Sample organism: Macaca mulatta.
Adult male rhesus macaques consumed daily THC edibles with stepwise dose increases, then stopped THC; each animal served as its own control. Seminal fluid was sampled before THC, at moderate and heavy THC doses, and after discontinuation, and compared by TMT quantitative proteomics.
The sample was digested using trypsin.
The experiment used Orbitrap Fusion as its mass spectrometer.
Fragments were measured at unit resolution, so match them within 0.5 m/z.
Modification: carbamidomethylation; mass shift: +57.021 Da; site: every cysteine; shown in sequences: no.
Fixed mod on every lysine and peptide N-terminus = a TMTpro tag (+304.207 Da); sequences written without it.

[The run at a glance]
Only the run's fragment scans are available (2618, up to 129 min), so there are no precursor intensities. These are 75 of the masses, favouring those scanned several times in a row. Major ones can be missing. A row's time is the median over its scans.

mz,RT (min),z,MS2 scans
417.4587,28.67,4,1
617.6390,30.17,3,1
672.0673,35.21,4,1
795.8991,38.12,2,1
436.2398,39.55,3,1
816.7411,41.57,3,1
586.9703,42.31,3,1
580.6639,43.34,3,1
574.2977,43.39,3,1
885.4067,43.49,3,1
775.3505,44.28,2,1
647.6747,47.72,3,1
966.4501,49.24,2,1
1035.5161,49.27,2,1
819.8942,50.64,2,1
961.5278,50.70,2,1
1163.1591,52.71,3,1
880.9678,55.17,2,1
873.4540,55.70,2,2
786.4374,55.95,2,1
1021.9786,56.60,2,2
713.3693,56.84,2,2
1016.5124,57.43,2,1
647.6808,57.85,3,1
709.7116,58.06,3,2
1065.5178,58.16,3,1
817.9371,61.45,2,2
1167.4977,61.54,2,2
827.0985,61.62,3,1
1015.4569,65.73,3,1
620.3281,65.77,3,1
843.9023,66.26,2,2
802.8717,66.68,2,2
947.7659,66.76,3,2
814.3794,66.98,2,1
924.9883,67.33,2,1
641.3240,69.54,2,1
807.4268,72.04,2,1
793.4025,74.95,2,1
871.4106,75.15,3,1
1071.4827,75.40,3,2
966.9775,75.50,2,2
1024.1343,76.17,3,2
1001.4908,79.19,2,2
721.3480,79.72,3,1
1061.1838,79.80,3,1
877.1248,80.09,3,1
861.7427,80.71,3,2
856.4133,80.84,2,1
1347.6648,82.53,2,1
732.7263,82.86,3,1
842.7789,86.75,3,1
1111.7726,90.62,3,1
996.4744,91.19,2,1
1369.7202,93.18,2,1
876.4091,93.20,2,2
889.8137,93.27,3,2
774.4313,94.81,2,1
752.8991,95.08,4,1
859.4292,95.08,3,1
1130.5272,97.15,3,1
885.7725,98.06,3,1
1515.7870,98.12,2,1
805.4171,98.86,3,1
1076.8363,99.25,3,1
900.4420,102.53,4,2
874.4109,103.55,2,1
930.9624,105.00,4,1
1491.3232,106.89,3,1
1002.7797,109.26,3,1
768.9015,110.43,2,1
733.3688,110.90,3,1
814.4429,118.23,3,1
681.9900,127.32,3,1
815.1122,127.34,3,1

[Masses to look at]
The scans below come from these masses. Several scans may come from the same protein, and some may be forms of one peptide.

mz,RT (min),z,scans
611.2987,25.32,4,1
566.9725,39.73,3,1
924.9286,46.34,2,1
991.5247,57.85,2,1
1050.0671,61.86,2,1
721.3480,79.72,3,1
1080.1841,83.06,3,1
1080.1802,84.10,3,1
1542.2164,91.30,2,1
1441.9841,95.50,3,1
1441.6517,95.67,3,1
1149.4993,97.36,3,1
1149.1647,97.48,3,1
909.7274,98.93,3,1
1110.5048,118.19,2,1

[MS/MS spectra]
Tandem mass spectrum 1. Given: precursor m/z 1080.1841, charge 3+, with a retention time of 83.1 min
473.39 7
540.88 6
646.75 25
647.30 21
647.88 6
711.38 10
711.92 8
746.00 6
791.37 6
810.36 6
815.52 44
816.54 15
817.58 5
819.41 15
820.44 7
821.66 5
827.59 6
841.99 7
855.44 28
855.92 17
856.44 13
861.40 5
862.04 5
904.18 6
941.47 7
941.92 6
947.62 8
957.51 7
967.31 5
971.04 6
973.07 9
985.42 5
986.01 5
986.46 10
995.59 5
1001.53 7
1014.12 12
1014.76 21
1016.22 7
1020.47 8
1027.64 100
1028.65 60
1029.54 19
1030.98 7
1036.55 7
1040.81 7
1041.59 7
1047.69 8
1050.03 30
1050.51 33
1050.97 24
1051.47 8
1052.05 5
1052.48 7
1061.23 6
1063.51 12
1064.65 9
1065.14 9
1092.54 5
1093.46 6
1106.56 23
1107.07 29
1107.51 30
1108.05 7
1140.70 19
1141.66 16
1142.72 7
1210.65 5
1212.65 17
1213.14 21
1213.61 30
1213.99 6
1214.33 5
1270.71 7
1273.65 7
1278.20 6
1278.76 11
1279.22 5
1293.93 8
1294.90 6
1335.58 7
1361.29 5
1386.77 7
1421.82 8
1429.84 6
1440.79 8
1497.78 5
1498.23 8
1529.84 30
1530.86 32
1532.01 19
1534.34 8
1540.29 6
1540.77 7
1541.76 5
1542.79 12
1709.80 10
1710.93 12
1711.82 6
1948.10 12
First choice: RENDFNPDECQPYELPDGSVVINAR 99%
Protein: Sialidase-1 (NEU1, H9Z9A1)
Matched peaks: 1027.64 y10 | 1028.65 y10 M+1 | 815.52 y8 | 1530.86 y14 M+1 | 1050.03 b14++ | 1529.84 y14 | 855.44 b11++ | 646.75 b8++ | 1106.56 b15++ | 1140.70 y11 | 1212.65 b17++ | 1141.66 y11 M+1 | 816.54 y8 M+1 | 819.41 b4 | 1063.51 b6-NH3 | 1710.93 b11 M+1 | 711.38 b9++ | 1709.80 b11 | 1064.65 b6-NH3 M+1 | 1421.82 b9 | 473.39 y4 | 904.18 b12++ | 540.88 b6++ | 1210.65 y21++ | 985.42 b13++

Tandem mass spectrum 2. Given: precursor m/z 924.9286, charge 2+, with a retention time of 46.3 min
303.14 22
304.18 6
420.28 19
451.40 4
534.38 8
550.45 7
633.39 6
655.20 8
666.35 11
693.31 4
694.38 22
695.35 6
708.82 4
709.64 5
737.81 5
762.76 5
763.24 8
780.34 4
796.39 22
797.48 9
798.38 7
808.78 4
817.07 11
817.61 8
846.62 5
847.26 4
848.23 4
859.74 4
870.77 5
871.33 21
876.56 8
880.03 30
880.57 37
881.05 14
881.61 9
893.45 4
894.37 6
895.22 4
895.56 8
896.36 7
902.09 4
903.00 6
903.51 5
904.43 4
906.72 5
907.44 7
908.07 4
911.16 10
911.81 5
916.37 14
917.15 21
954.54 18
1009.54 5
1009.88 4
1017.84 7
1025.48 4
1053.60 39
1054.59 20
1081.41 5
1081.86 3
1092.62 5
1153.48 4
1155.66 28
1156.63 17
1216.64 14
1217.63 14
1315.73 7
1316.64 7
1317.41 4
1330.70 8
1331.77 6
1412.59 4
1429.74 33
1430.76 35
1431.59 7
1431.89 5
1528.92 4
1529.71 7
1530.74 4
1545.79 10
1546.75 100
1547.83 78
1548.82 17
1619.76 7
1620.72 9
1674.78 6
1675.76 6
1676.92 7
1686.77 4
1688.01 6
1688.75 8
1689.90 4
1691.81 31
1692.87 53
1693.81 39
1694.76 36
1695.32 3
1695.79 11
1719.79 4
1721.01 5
First choice: DNCPYVYNTDQR 99%
Protein: Thrombospondin-2 (THBS2, A0A5F8A6G6)
Matched peaks: 1546.75 b10 | 1547.83 b10 M+1 | 1053.60 b6 | 1430.76 y11 M+1 | 1429.74 y11 | 1155.66 y9 | 303.14 y2 | 796.39 y6 | 694.38 b3 | 1054.59 b6 M+1 | 420.28 b1 | 954.54 b5 | 1156.63 y9 M+1 | 1216.64 b7 | 666.35 a3 | 797.48 y6 M+1 | 895.56 y7 | 1330.70 b8 | 534.38 b2 | 1316.64 y10 M+1 | 1315.73 y10 | 1529.71 b10-NH3 | 1331.77 b8 M+1 | 633.39 y5 | 1675.76 b11 M+1 | 695.35 b3 M+1 | 1674.78 b11 | 1412.59 y11-NH3 | 1530.74 b10-NH3 M+1

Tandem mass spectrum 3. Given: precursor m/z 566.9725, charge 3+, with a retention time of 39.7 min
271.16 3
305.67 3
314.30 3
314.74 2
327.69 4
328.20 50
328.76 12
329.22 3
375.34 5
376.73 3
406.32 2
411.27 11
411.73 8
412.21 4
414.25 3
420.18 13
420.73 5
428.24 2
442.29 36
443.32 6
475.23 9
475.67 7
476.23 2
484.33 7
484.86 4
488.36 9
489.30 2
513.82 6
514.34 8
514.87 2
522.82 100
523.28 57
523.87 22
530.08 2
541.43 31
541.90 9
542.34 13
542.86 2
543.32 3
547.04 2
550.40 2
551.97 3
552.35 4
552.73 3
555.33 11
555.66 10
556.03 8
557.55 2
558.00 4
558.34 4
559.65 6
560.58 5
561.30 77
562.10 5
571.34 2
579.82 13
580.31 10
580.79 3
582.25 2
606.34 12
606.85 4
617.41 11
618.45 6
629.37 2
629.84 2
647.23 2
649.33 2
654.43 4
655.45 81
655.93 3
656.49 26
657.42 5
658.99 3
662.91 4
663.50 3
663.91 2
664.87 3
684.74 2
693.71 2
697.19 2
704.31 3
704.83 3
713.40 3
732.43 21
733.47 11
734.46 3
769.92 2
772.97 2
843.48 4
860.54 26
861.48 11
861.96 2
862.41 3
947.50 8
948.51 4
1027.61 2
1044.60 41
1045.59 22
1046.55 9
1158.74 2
First choice: HVNPSQDELTVR 99%
Protein: Adhesion G-protein coupled receptor G2 (EGK_20311, A0A8J8Y8Z3)
Matched peaks: 522.82 y9++ | 655.45 b3 | 561.30 parent-H2O+++ | 328.20 b3++ | 1044.60 y9 | 442.29 b1 | 541.43 b2 | 860.54 y7 | 1045.59 y9 M+1 | 732.43 y6 | 579.82 y10++ | 420.18 b5++ | 606.34 b8++ | 861.48 y7 M+1 | 617.41 y5 | 733.47 y6 M+1 | 475.23 b6-H2O++ | 488.36 y4 | 541.90 b7++ | 947.50 y8 | 484.33 b6++ | 443.32 b1 M+1 | 618.45 y5 M+1 | 375.34 y3 | 662.91 b9++ | 948.51 y8 M+1 | 713.40 b10++ | 629.37 y11++ | 489.30 y4 M+1

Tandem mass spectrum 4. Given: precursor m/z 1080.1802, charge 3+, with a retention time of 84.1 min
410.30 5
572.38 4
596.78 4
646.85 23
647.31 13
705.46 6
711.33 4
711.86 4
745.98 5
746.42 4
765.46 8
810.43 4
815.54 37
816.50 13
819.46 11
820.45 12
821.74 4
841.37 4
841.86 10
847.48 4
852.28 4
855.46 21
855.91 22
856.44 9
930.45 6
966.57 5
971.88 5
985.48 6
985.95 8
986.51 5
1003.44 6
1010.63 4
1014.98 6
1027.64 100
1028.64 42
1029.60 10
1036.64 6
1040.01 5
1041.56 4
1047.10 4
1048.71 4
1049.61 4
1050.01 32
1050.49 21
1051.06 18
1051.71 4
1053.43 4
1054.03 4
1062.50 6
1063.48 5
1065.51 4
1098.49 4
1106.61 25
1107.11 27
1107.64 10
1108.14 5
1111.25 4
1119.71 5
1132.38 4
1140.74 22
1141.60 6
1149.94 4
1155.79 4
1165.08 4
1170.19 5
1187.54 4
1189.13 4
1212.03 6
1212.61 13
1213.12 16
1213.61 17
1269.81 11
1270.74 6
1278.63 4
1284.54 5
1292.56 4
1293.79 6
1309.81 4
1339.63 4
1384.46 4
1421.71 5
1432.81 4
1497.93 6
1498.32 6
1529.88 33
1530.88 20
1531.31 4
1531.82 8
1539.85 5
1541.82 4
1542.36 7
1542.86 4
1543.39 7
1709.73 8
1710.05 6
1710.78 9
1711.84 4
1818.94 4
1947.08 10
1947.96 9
Same precursor as scan 1. The peaks in common include scan 1's b13++, b14++, b15++, b17++, y8, y10, y11 and y14.
First choice: RENDFNPDECQPYELPDGSVVINAR 99%
Protein: Sialidase-1 (NEU1, H9Z9A1)
Matched peaks: 1027.64 y10 | 1028.64 y10 M+1 | 815.54 y8 | 1529.88 y14 | 1050.01 b14++ | 1106.61 b15++ | 646.85 b8++ | 1140.74 y11 | 855.46 b11++ | 1530.88 y14 M+1 | 1212.61 b17++ | 816.50 y8 M+1 | 820.45 y15-H2O++ | 1269.81 y12 | 819.46 b4 | 1947.08 y17 | 1947.96 y17 M+1 | 1709.73 b11 | 765.46 y14++ | 985.48 b13++ | 1270.74 y12 M+1 | 1141.60 y11 M+1 | 966.57 b5 | 410.30 b4++ | 1421.71 b9 | 1010.63 y10-NH3 | 1432.81 y13

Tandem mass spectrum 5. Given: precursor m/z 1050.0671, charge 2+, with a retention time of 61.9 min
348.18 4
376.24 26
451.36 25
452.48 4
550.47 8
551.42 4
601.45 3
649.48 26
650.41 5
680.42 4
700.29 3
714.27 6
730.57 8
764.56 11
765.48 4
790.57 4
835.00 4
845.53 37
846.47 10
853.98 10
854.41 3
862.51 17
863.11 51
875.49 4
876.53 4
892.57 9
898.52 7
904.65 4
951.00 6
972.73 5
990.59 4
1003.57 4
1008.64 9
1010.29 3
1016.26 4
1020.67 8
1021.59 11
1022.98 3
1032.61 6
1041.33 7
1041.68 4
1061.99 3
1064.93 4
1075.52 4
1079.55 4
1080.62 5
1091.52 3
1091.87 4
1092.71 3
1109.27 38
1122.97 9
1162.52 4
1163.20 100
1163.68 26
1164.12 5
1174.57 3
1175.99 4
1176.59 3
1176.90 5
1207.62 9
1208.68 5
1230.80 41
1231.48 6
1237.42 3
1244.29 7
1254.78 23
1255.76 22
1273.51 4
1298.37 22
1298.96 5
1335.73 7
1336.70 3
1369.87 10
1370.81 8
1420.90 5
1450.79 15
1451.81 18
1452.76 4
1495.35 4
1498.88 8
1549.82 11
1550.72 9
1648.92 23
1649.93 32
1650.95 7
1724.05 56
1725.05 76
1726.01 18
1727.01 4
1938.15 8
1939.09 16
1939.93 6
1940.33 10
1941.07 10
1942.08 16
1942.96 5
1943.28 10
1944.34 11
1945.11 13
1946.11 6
First choice: APGAEDYAQQDVVK 99%
Protein: 2',3'-cyclic-nucleotide 3'-phosphodiesterase (CNP, A0A5K1UN37)
Matched peaks: 1724.05 y13 | 845.53 b6 | 649.48 y3 | 376.24 b1 | 451.36 y1 | 1648.92 b13 | 1254.78 y8 | 1255.76 y8 M+1 | 862.51 y13++ | 1450.79 b11 | 1549.82 b12 | 764.56 y4 | 846.47 b6 M+1 | 1369.87 y9 | 1550.72 b12 M+1 | 1207.62 b9 | 892.57 y5 | 1008.64 b7 | 730.57 b5 | 550.47 y2 | 1020.67 y6 | 1498.88 y10 | 1370.81 y9 M+1 | 1335.73 b10 | 1041.33 parent-H2O++ | 650.41 y3 M+1 | 1208.68 b9 M+1 | 1079.55 b8 | 452.48 y1 M+1 | 1003.57 y6-NH3 | 990.59 b7-H2O | 1091.87 y7 | 765.48 y4 M+1 | 1092.71 y7 M+1 | 1336.70 b10 M+1 | 601.45 b4

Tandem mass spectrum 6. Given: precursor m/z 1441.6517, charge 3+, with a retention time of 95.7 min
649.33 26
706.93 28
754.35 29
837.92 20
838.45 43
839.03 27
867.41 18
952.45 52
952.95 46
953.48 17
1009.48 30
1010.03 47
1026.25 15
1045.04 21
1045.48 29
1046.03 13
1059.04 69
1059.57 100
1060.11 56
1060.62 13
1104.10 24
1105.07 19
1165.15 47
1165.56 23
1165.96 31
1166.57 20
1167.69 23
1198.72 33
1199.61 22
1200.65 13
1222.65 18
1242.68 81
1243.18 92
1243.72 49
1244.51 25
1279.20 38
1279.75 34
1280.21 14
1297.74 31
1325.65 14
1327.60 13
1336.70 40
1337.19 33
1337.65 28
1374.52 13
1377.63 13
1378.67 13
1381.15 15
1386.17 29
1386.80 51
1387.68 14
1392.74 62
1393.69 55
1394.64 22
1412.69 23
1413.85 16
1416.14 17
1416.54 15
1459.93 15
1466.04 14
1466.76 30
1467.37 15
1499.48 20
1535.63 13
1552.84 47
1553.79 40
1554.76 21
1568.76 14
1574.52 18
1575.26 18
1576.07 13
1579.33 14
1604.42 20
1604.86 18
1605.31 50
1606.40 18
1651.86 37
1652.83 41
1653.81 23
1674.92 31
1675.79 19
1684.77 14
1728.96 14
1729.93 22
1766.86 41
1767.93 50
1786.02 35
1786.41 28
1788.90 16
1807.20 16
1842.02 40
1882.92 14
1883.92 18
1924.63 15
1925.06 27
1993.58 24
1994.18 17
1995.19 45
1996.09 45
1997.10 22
First choice: GDICKDDFDNDNVPDIDDVCPENNAISETDFR 90%
Protein: Thrombospondin-2 (THBS2, A0A5F8A6G6)
Matched peaks: 1059.04 b13++ | 1392.74 y12 | 1393.69 y12 M+1 | 1767.93 y15 M+1 | 1165.15 b15++ | 1552.84 y13 | 952.95 b11++ | 1995.19 y17 | 1996.09 y17 M+1 | 1652.83 y14 M+1 | 1766.86 y15 | 1553.79 y13 M+1 | 1336.70 b18++ | 1279.20 b17++ | 1651.86 y14 | 1674.92 b9 | 1297.74 b6 | 1009.48 b12++ | 754.35 y6 | 1386.17 b19++ | 706.93 b7++ | 649.33 y5-H2O or b6++ | 1104.10 y19++ | 1412.69 b7 | 1675.79 b9 M+1 | 867.41 y7 | 1413.85 b7 M+1 | 1788.90 b10 | 1728.96 b25++ | 1579.33 b22++

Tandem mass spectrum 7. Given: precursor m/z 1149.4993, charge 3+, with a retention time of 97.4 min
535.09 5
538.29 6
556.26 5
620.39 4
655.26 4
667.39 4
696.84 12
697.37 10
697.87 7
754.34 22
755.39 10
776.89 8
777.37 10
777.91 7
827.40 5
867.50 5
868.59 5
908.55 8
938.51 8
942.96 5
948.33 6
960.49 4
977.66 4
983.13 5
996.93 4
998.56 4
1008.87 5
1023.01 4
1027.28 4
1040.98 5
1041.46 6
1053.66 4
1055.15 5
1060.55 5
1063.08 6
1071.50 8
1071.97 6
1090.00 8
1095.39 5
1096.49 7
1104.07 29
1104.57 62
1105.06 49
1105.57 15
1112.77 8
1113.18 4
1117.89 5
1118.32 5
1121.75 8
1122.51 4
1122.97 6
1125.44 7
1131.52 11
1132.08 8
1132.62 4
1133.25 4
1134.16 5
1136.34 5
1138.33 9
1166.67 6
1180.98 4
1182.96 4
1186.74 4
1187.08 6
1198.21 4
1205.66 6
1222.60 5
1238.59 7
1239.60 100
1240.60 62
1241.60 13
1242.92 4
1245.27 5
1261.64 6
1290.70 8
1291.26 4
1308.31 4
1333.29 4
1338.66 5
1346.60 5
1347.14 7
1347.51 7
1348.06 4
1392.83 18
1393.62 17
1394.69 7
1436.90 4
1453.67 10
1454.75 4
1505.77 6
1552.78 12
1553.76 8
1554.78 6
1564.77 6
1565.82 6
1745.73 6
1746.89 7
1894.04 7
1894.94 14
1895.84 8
First choice: DDFDN[Deamidated]DNVPDIDDVCPENNAISETDFR 30%; DDFDNDNVPDIDDVCPENN[Deamidated]AISETDFR 20%; DDFDNDNVPDIDDVCPENNAISETDFR with an M+1 precursor 15%; DDFDNDN[Deamidated]VPDIDDVCPENNAISETDFR 10%
Protein: Thrombospondin-2 (THBS2, A0A5F8A6G6), if the peptide is right
Matched peaks for the first candidate: 1104.07 y19++ | 754.34 y6 | 1392.83 y12 | 1894.94 b14 | 696.84 y12++ | 1552.78 y13 | 755.39 y6 M+1 | 1290.70 b20++ | 938.51 y8 | 1553.76 y13 M+1 | 776.89 y13++ | 1895.84 b14 M+1 | 1347.14 b21++ | 538.29 y4 | 1565.82 b11 | 1166.67 y10 | 1222.60 b8-H2O | 867.50 y7 | 667.39 y5 | 1198.21 b18++

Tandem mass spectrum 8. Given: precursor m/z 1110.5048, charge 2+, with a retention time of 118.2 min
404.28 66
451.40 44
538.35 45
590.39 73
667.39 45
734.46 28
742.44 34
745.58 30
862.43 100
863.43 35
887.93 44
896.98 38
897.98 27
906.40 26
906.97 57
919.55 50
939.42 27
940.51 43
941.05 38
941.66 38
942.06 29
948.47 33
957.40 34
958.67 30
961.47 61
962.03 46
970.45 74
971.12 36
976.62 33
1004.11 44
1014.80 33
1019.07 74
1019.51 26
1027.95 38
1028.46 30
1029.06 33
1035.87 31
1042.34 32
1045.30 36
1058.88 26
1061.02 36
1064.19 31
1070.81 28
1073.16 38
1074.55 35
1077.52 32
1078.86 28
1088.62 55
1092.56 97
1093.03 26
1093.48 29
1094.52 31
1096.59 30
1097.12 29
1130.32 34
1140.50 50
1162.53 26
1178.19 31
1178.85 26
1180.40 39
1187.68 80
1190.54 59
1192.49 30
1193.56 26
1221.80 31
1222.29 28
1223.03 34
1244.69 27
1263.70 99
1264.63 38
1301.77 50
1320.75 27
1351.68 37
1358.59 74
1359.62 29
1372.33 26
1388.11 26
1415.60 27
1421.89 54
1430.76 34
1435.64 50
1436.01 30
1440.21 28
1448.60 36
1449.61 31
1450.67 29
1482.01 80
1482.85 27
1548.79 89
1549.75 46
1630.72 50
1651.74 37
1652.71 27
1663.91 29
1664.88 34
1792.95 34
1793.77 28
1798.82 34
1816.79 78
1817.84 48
First choice: VWGSQGGEGTGDLDEFDF 99%
Protein: Endoplasmic reticulum lectin (EGK_03851, G7N7H1)
Matched peaks: 862.43 b5 | 1263.70 b10 | 1548.79 b13 | 1816.79 y17 | 1358.59 y13 | 590.39 b2 | 404.28 b1 | 1088.62 b8-NH3 | 1435.64 b12 | 1630.72 y16 | 919.55 b6 | 1817.84 y17 M+1 | 1549.75 b13 M+1 | 1264.63 b10 M+1 | 863.43 b5 M+1 | 957.40 y8 | 1792.95 b15 | 1664.88 b14 M+1 | 976.62 b7 | 958.67 b7-H2O | 1663.91 b14 | 1359.62 y13 M+1 | 1793.77 b15 M+1 | 734.46 b4 | 939.42 y8-H2O | 1244.69 y11 | 1320.75 b11 | 1162.53 b9

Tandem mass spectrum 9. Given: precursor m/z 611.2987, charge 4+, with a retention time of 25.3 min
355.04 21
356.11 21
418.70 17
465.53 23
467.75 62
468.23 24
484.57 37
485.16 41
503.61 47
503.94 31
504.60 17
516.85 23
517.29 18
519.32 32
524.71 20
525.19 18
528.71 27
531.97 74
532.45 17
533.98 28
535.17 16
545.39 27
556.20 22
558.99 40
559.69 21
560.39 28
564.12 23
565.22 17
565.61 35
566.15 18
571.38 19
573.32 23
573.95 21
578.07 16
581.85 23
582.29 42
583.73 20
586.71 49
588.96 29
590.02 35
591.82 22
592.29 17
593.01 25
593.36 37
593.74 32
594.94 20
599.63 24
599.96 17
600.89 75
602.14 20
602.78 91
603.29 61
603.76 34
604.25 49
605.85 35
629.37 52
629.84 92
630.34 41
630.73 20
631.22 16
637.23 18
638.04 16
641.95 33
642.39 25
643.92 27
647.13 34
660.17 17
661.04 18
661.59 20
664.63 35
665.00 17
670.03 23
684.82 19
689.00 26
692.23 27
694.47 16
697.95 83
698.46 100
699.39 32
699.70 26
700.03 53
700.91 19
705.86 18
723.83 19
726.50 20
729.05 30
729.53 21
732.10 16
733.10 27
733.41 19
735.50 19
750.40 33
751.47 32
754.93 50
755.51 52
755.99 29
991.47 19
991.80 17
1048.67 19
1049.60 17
First choice: TCNRPVPQHGGPSCAGDATR 99%
Protein: Properdin (CFP, F7CGG5)
Matched peaks: 697.95 b9++ | 755.51 y15++ | 629.37 b8++ | 754.93 b11++ | 593.36 y12++ | 750.40 y7 | 519.32 y5 | 503.94 b11+++ or y15+++ | 726.50 b10++ | 524.71 y11++ | 991.47 y10 | 705.86 y14++ | 566.15 b2

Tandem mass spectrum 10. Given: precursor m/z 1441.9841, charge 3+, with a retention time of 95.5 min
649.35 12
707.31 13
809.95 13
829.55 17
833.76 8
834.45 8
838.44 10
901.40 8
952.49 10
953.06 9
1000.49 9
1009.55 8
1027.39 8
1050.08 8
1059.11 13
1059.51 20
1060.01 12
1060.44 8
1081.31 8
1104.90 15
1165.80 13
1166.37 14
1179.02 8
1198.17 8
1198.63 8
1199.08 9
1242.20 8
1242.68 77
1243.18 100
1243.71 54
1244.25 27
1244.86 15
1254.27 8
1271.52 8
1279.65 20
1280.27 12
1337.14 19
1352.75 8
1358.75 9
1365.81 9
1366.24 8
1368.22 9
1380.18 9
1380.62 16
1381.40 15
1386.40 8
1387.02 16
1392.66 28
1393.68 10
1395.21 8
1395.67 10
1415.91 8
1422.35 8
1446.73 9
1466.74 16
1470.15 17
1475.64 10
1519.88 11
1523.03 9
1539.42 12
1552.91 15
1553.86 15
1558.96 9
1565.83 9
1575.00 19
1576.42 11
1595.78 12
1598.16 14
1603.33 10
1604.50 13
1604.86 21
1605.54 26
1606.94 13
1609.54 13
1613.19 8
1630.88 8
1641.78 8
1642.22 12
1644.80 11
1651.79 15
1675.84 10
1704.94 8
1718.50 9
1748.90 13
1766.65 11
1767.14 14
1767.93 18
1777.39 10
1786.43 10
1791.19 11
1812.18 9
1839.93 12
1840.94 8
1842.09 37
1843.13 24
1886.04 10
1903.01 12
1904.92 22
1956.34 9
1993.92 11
First choice: GDICKDDFDN[Deamidated]DNVPDIDDVCPENNAISETDFR 25%; GDICKDDFDNDN[Deamidated]VPDIDDVCPENNAISETDFR 20%
Localization is not certain.
Protein: Thrombospondin-2 (THBS2, A0A5F8A6G6), if the peptide is right
Matched peaks for the first candidate: 1392.66 y12 | 1904.92 b11 | 1059.51 b13++ | 1279.65 b17++ or b6-H2O | 1337.14 b18++ | 1466.74 b20++ | 1387.02 b19++ | 1651.79 y14 | 1165.80 b15++ or b5-NH3 | 649.35 y5-H2O or b6++ | 1766.65 y15 | 1393.68 y12 M+1 | 1395.67 b7-NH3 | 953.06 b11++

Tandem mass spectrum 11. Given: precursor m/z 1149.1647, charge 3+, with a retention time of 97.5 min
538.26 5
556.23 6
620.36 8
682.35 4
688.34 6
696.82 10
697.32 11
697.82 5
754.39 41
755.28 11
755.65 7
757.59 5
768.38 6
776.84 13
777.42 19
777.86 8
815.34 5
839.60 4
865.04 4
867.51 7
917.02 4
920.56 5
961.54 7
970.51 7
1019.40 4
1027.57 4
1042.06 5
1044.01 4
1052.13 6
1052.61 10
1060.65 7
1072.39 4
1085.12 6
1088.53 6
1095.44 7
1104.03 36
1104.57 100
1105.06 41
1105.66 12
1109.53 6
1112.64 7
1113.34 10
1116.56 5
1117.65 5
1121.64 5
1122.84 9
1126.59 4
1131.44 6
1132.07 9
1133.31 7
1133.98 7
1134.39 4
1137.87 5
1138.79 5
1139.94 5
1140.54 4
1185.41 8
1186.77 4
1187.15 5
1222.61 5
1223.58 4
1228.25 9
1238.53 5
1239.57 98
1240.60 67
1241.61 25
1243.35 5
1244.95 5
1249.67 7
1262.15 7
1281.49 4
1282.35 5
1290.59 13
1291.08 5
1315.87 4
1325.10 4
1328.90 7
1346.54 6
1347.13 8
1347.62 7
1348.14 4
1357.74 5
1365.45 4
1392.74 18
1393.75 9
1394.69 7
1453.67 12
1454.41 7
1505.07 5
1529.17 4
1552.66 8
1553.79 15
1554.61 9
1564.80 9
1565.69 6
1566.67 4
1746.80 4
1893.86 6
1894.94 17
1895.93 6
Against scan 6, this peptide measures about 877.46 Da lighter. Recurring here: that scan's y6, y7, y12, y13 and y19++. Shifted by that mass, divided by the ion's charge: that scan's b13++ to 620.36 (b8++ here).
First choice: DDFDNDNVPDIDDVCPENNAISETDFR 90%
Protein: Thrombospondin-2 (THBS2, A0A5F8A6G6)
Matched peaks: 1239.57 b8 | 1240.60 b8 M+1 | 754.39 y6 | 1104.03 y19++ | 1392.74 y12 | 1553.79 b25-H2O++ | 776.84 y13++ | 755.28 y6 M+1 | 1052.61 y9 | 696.82 y12++ | 1393.75 y12 M+1 | 1564.80 b11 | 620.36 b8++ | 1552.66 y13 | 867.51 y7 | 1893.86 b14 | 1565.69 b11 M+1 | 920.56 y8-H2O | 538.26 y4 | 1222.61 b8-NH3 | 1325.10 y23++ | 682.35 b3 | 1027.57 b15++ | 1223.58 b8-NH3 M+1

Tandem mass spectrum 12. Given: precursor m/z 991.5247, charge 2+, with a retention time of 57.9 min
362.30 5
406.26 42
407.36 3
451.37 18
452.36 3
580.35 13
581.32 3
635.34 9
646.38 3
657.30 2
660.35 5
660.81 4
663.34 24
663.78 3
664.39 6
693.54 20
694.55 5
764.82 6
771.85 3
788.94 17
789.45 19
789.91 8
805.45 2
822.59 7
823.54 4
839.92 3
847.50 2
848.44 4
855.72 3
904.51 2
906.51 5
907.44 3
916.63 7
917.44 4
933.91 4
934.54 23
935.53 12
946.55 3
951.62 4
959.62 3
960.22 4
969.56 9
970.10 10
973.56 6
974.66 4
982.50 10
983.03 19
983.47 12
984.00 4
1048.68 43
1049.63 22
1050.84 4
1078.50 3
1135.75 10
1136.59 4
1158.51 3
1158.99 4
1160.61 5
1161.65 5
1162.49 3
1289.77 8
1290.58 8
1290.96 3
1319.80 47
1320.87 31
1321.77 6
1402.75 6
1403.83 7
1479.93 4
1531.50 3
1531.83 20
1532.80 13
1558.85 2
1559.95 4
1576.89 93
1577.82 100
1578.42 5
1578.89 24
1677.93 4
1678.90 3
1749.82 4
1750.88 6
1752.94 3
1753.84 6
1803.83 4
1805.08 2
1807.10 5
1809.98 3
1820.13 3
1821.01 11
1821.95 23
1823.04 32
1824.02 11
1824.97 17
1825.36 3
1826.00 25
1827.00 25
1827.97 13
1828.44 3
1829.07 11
First choice: TPCPSSPEELEK 99%
Protein: Adhesion G-protein coupled receptor G2 (EGK_20311, A0A8J8Y8Z3)
Matched peaks: 1577.82 y11 M+1 | 1576.89 y11 | 1319.80 y9 | 1048.68 y6 | 406.26 b1 | 1320.87 y9 M+1 | 663.34 b3 | 934.54 b6 | 1049.63 y6 M+1 | 1531.83 b11 | 693.54 y3 | 451.37 y1 | 788.94 y11++ | 580.35 y2 | 1532.80 b11 M+1 | 935.53 b6 M+1 | 982.50 parent-H2O++ | 1135.75 y7 | 635.34 a3 | 1289.77 b9 | 1290.58 b9 M+1 | 916.63 b6-H2O | 822.59 y4 | 1402.75 b10 | 694.55 y3 M+1 | 1160.61 b8 | 906.51 a6 | 1136.59 y7 M+1 | 951.62 y5 | 917.44 b6-H2O M+1 | 1479.93 y10 | 823.54 y4 M+1 | 407.36 b1 M+1 | 452.36 y1 M+1 | 581.32 y2 M+1 | 847.50 b5 | 805.45 y4-NH3 | 1558.85 y11-H2O

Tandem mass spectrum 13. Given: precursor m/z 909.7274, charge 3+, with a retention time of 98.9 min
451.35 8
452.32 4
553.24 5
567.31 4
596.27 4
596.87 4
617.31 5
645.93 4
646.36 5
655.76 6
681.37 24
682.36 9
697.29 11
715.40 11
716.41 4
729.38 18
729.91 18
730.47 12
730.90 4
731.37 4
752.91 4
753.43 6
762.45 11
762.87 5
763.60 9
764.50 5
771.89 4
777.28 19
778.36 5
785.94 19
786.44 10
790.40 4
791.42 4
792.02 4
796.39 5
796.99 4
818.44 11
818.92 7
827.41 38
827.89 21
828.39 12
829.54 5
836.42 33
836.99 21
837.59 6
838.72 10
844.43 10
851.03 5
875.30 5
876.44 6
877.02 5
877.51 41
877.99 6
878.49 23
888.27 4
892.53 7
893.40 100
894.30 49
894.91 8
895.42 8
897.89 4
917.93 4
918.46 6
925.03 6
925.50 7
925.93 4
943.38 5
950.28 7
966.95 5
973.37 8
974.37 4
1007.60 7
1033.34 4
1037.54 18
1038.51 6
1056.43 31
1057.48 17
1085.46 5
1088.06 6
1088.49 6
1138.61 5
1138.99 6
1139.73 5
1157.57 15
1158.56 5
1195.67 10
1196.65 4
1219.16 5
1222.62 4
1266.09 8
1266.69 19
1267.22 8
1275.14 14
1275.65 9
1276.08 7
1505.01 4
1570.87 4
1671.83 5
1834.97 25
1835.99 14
First choice: DFNPVCGTDM[Oxidation]ITYPNECTLC 99%
Protein: Serine peptidase inhibitor, Kazal type 2 (SPINK2, A0A5F8AE39)
Matched peaks: 893.40 y7 | 894.30 y7 M+1 | 877.51 b5 | 827.41 b12-H2O++ | 836.42 b12++ | 1056.43 y8 | 1834.97 b13 | 681.37 b3 | 785.94 b11++ | 729.38 b10++ | 1037.54 b6 | 1057.48 y8 M+1 | 1157.57 y9 | 1275.14 b19++ | 1835.99 b13 M+1 | 1195.67 b8 | 1266.09 b19-H2O++ | 876.44 y7-NH3 | 1088.06 b16++ | 553.24 y4 | 1671.83 b12 | 796.39 y6 | 1158.56 y9 M+1 | 917.93 b13++ | 1570.87 b11 | 567.31 b2 | 1196.65 b8 M+1

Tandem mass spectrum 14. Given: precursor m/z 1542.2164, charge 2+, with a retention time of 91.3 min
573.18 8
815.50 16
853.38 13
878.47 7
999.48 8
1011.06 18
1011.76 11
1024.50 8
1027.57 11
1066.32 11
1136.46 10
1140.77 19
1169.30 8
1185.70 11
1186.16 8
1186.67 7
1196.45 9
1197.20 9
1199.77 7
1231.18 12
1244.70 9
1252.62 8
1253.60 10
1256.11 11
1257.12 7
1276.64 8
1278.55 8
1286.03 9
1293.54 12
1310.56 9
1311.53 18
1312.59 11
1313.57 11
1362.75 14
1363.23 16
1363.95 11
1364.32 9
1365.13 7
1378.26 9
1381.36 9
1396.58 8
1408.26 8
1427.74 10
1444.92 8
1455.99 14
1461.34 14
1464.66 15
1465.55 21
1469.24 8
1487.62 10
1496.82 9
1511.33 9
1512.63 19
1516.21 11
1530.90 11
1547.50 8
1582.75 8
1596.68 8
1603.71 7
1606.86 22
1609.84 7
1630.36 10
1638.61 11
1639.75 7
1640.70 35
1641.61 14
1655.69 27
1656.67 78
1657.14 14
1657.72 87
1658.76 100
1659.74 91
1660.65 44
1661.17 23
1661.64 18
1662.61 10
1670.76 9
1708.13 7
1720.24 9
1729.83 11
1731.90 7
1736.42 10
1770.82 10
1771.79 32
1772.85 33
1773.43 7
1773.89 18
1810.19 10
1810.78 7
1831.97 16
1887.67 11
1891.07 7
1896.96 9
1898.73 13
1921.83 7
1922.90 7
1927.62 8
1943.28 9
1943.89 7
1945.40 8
First choice: ENDFNPDECQPYELPDGSVVINAR with an M+1 precursor 25%; ENDFNPDECQ[Deamidated]PYELPDGSVVINAR 10%; EN[Deamidated]DFNPDECQPYELPDGSVVINAR 10%
The 1 Da shift has two readings: isotope or deamidation.
Protein: Sialidase-1 (NEU1, H9Z9A1), if the peptide is right
Matched peaks for the first candidate: 1658.76 y15 M+1 | 1657.72 y15 | 1140.77 y11 | 815.50 y8 | 1027.57 y10 | 1136.46 b7 | 1252.62 y12-NH3

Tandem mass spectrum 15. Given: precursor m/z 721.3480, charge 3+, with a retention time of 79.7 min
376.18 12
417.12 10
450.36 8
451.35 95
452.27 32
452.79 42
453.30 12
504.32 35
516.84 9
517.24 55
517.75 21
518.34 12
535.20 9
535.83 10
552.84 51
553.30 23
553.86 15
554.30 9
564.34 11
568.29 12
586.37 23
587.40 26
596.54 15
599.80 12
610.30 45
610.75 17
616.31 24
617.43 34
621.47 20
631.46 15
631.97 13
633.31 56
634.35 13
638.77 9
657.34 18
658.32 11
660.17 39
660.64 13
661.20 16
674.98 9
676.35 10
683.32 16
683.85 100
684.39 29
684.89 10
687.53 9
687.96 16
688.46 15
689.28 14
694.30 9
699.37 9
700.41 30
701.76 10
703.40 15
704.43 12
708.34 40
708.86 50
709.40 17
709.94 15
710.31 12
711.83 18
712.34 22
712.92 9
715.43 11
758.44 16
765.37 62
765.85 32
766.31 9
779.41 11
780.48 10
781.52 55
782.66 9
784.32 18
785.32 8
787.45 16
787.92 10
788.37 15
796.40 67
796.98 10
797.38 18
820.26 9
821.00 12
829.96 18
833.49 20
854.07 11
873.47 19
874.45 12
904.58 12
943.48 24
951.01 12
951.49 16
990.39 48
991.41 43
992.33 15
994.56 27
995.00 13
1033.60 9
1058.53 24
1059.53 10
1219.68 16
First choice: AAAVSEAEADFYEQNSR 90%
Protein: Alpha-N-acetylglucosaminidase (NAGLU, A0A5F8AMJ9)
Matched peaks: 683.85 b11++ | 796.40 y6 | 765.37 b12++ | 633.31 y5 | 517.24 b8++ | 552.84 b9++ | 610.30 b10++ | 504.32 y4 | 617.43 b4 | 994.56 b16++ | 943.48 y7 | 1058.53 y8 | 616.31 y5-NH3 | 833.49 b6 | 829.96 b13++ | 1219.68 b10 | 634.35 y5 M+1 | 904.58 b7 | 951.01 b15++ | 376.18 y3 | 779.41 y6-NH3 | 1059.53 y8 M+1 | 1033.60 b8

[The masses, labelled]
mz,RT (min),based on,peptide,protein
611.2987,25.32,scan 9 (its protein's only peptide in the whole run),TCNRPVPQHGGPSCAGDATR,CFP (rests on one peptide)
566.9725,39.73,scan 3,HVNPSQDELTVR,Adhesion G-protein coupled receptor G2 (A0A8J8Y8Z3)
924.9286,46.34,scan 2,DNCPYVYNTDQR,THBS2
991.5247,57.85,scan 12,TPCPSSPEELEK,Adhesion G-protein coupled receptor G2 (A0A8J8Y8Z3)
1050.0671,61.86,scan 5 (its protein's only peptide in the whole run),APGAEDYAQQDVVK,CNP (rests on one peptide)
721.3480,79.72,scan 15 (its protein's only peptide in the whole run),AAAVSEAEADFYEQNSR,NAGLU (rests on one peptide)
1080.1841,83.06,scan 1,RENDFNPDECQPYELPDGSVVINAR,NEU1
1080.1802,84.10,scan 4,RENDFNPDECQPYELPDGSVVINAR,NEU1
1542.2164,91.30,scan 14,ENDFNPDECQPYELPDGSVVINAR with an M+1 precursor (only a guess),"NEU1, if the peptide is right"
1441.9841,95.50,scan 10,GDICKDDFDN[Deamidated]DNVPDIDDVCPENNAISETDFR (only a guess),"THBS2, if the peptide is right"
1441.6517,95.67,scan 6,GDICKDDFDNDNVPDIDDVCPENNAISETDFR,THBS2
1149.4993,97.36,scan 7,DDFDN[Deamidated]DNVPDIDDVCPENNAISETDFR (only a guess),"THBS2, if the peptide is right"
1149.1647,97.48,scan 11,DDFDNDNVPDIDDVCPENNAISETDFR,THBS2
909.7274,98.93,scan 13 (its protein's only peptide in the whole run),DFNPVCGTDM[Oxidation]ITYPNECTLC,SPINK2 (rests on one peptide)
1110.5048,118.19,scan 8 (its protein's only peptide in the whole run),VWGSQGGEGTGDLDEFDF,Endoplasmic reticulum lectin (G7N7H1) (rests on one peptide)

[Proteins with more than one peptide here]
- Scans 2, 6 and 11: 3 peptides of Thrombospondin-2 (THBS2, A0A5F8A6G6). These scans cover residues 813-824 and 929-960 of its 1172 residues. Scans 7 and 10 may belong here too.
- Scans 3 and 12: 2 peptides of Adhesion G-protein coupled receptor G2 (EGK_20311, A0A8J8Y8Z3). These scans cover residues 223-234 and 558-569 of its 1017 residues.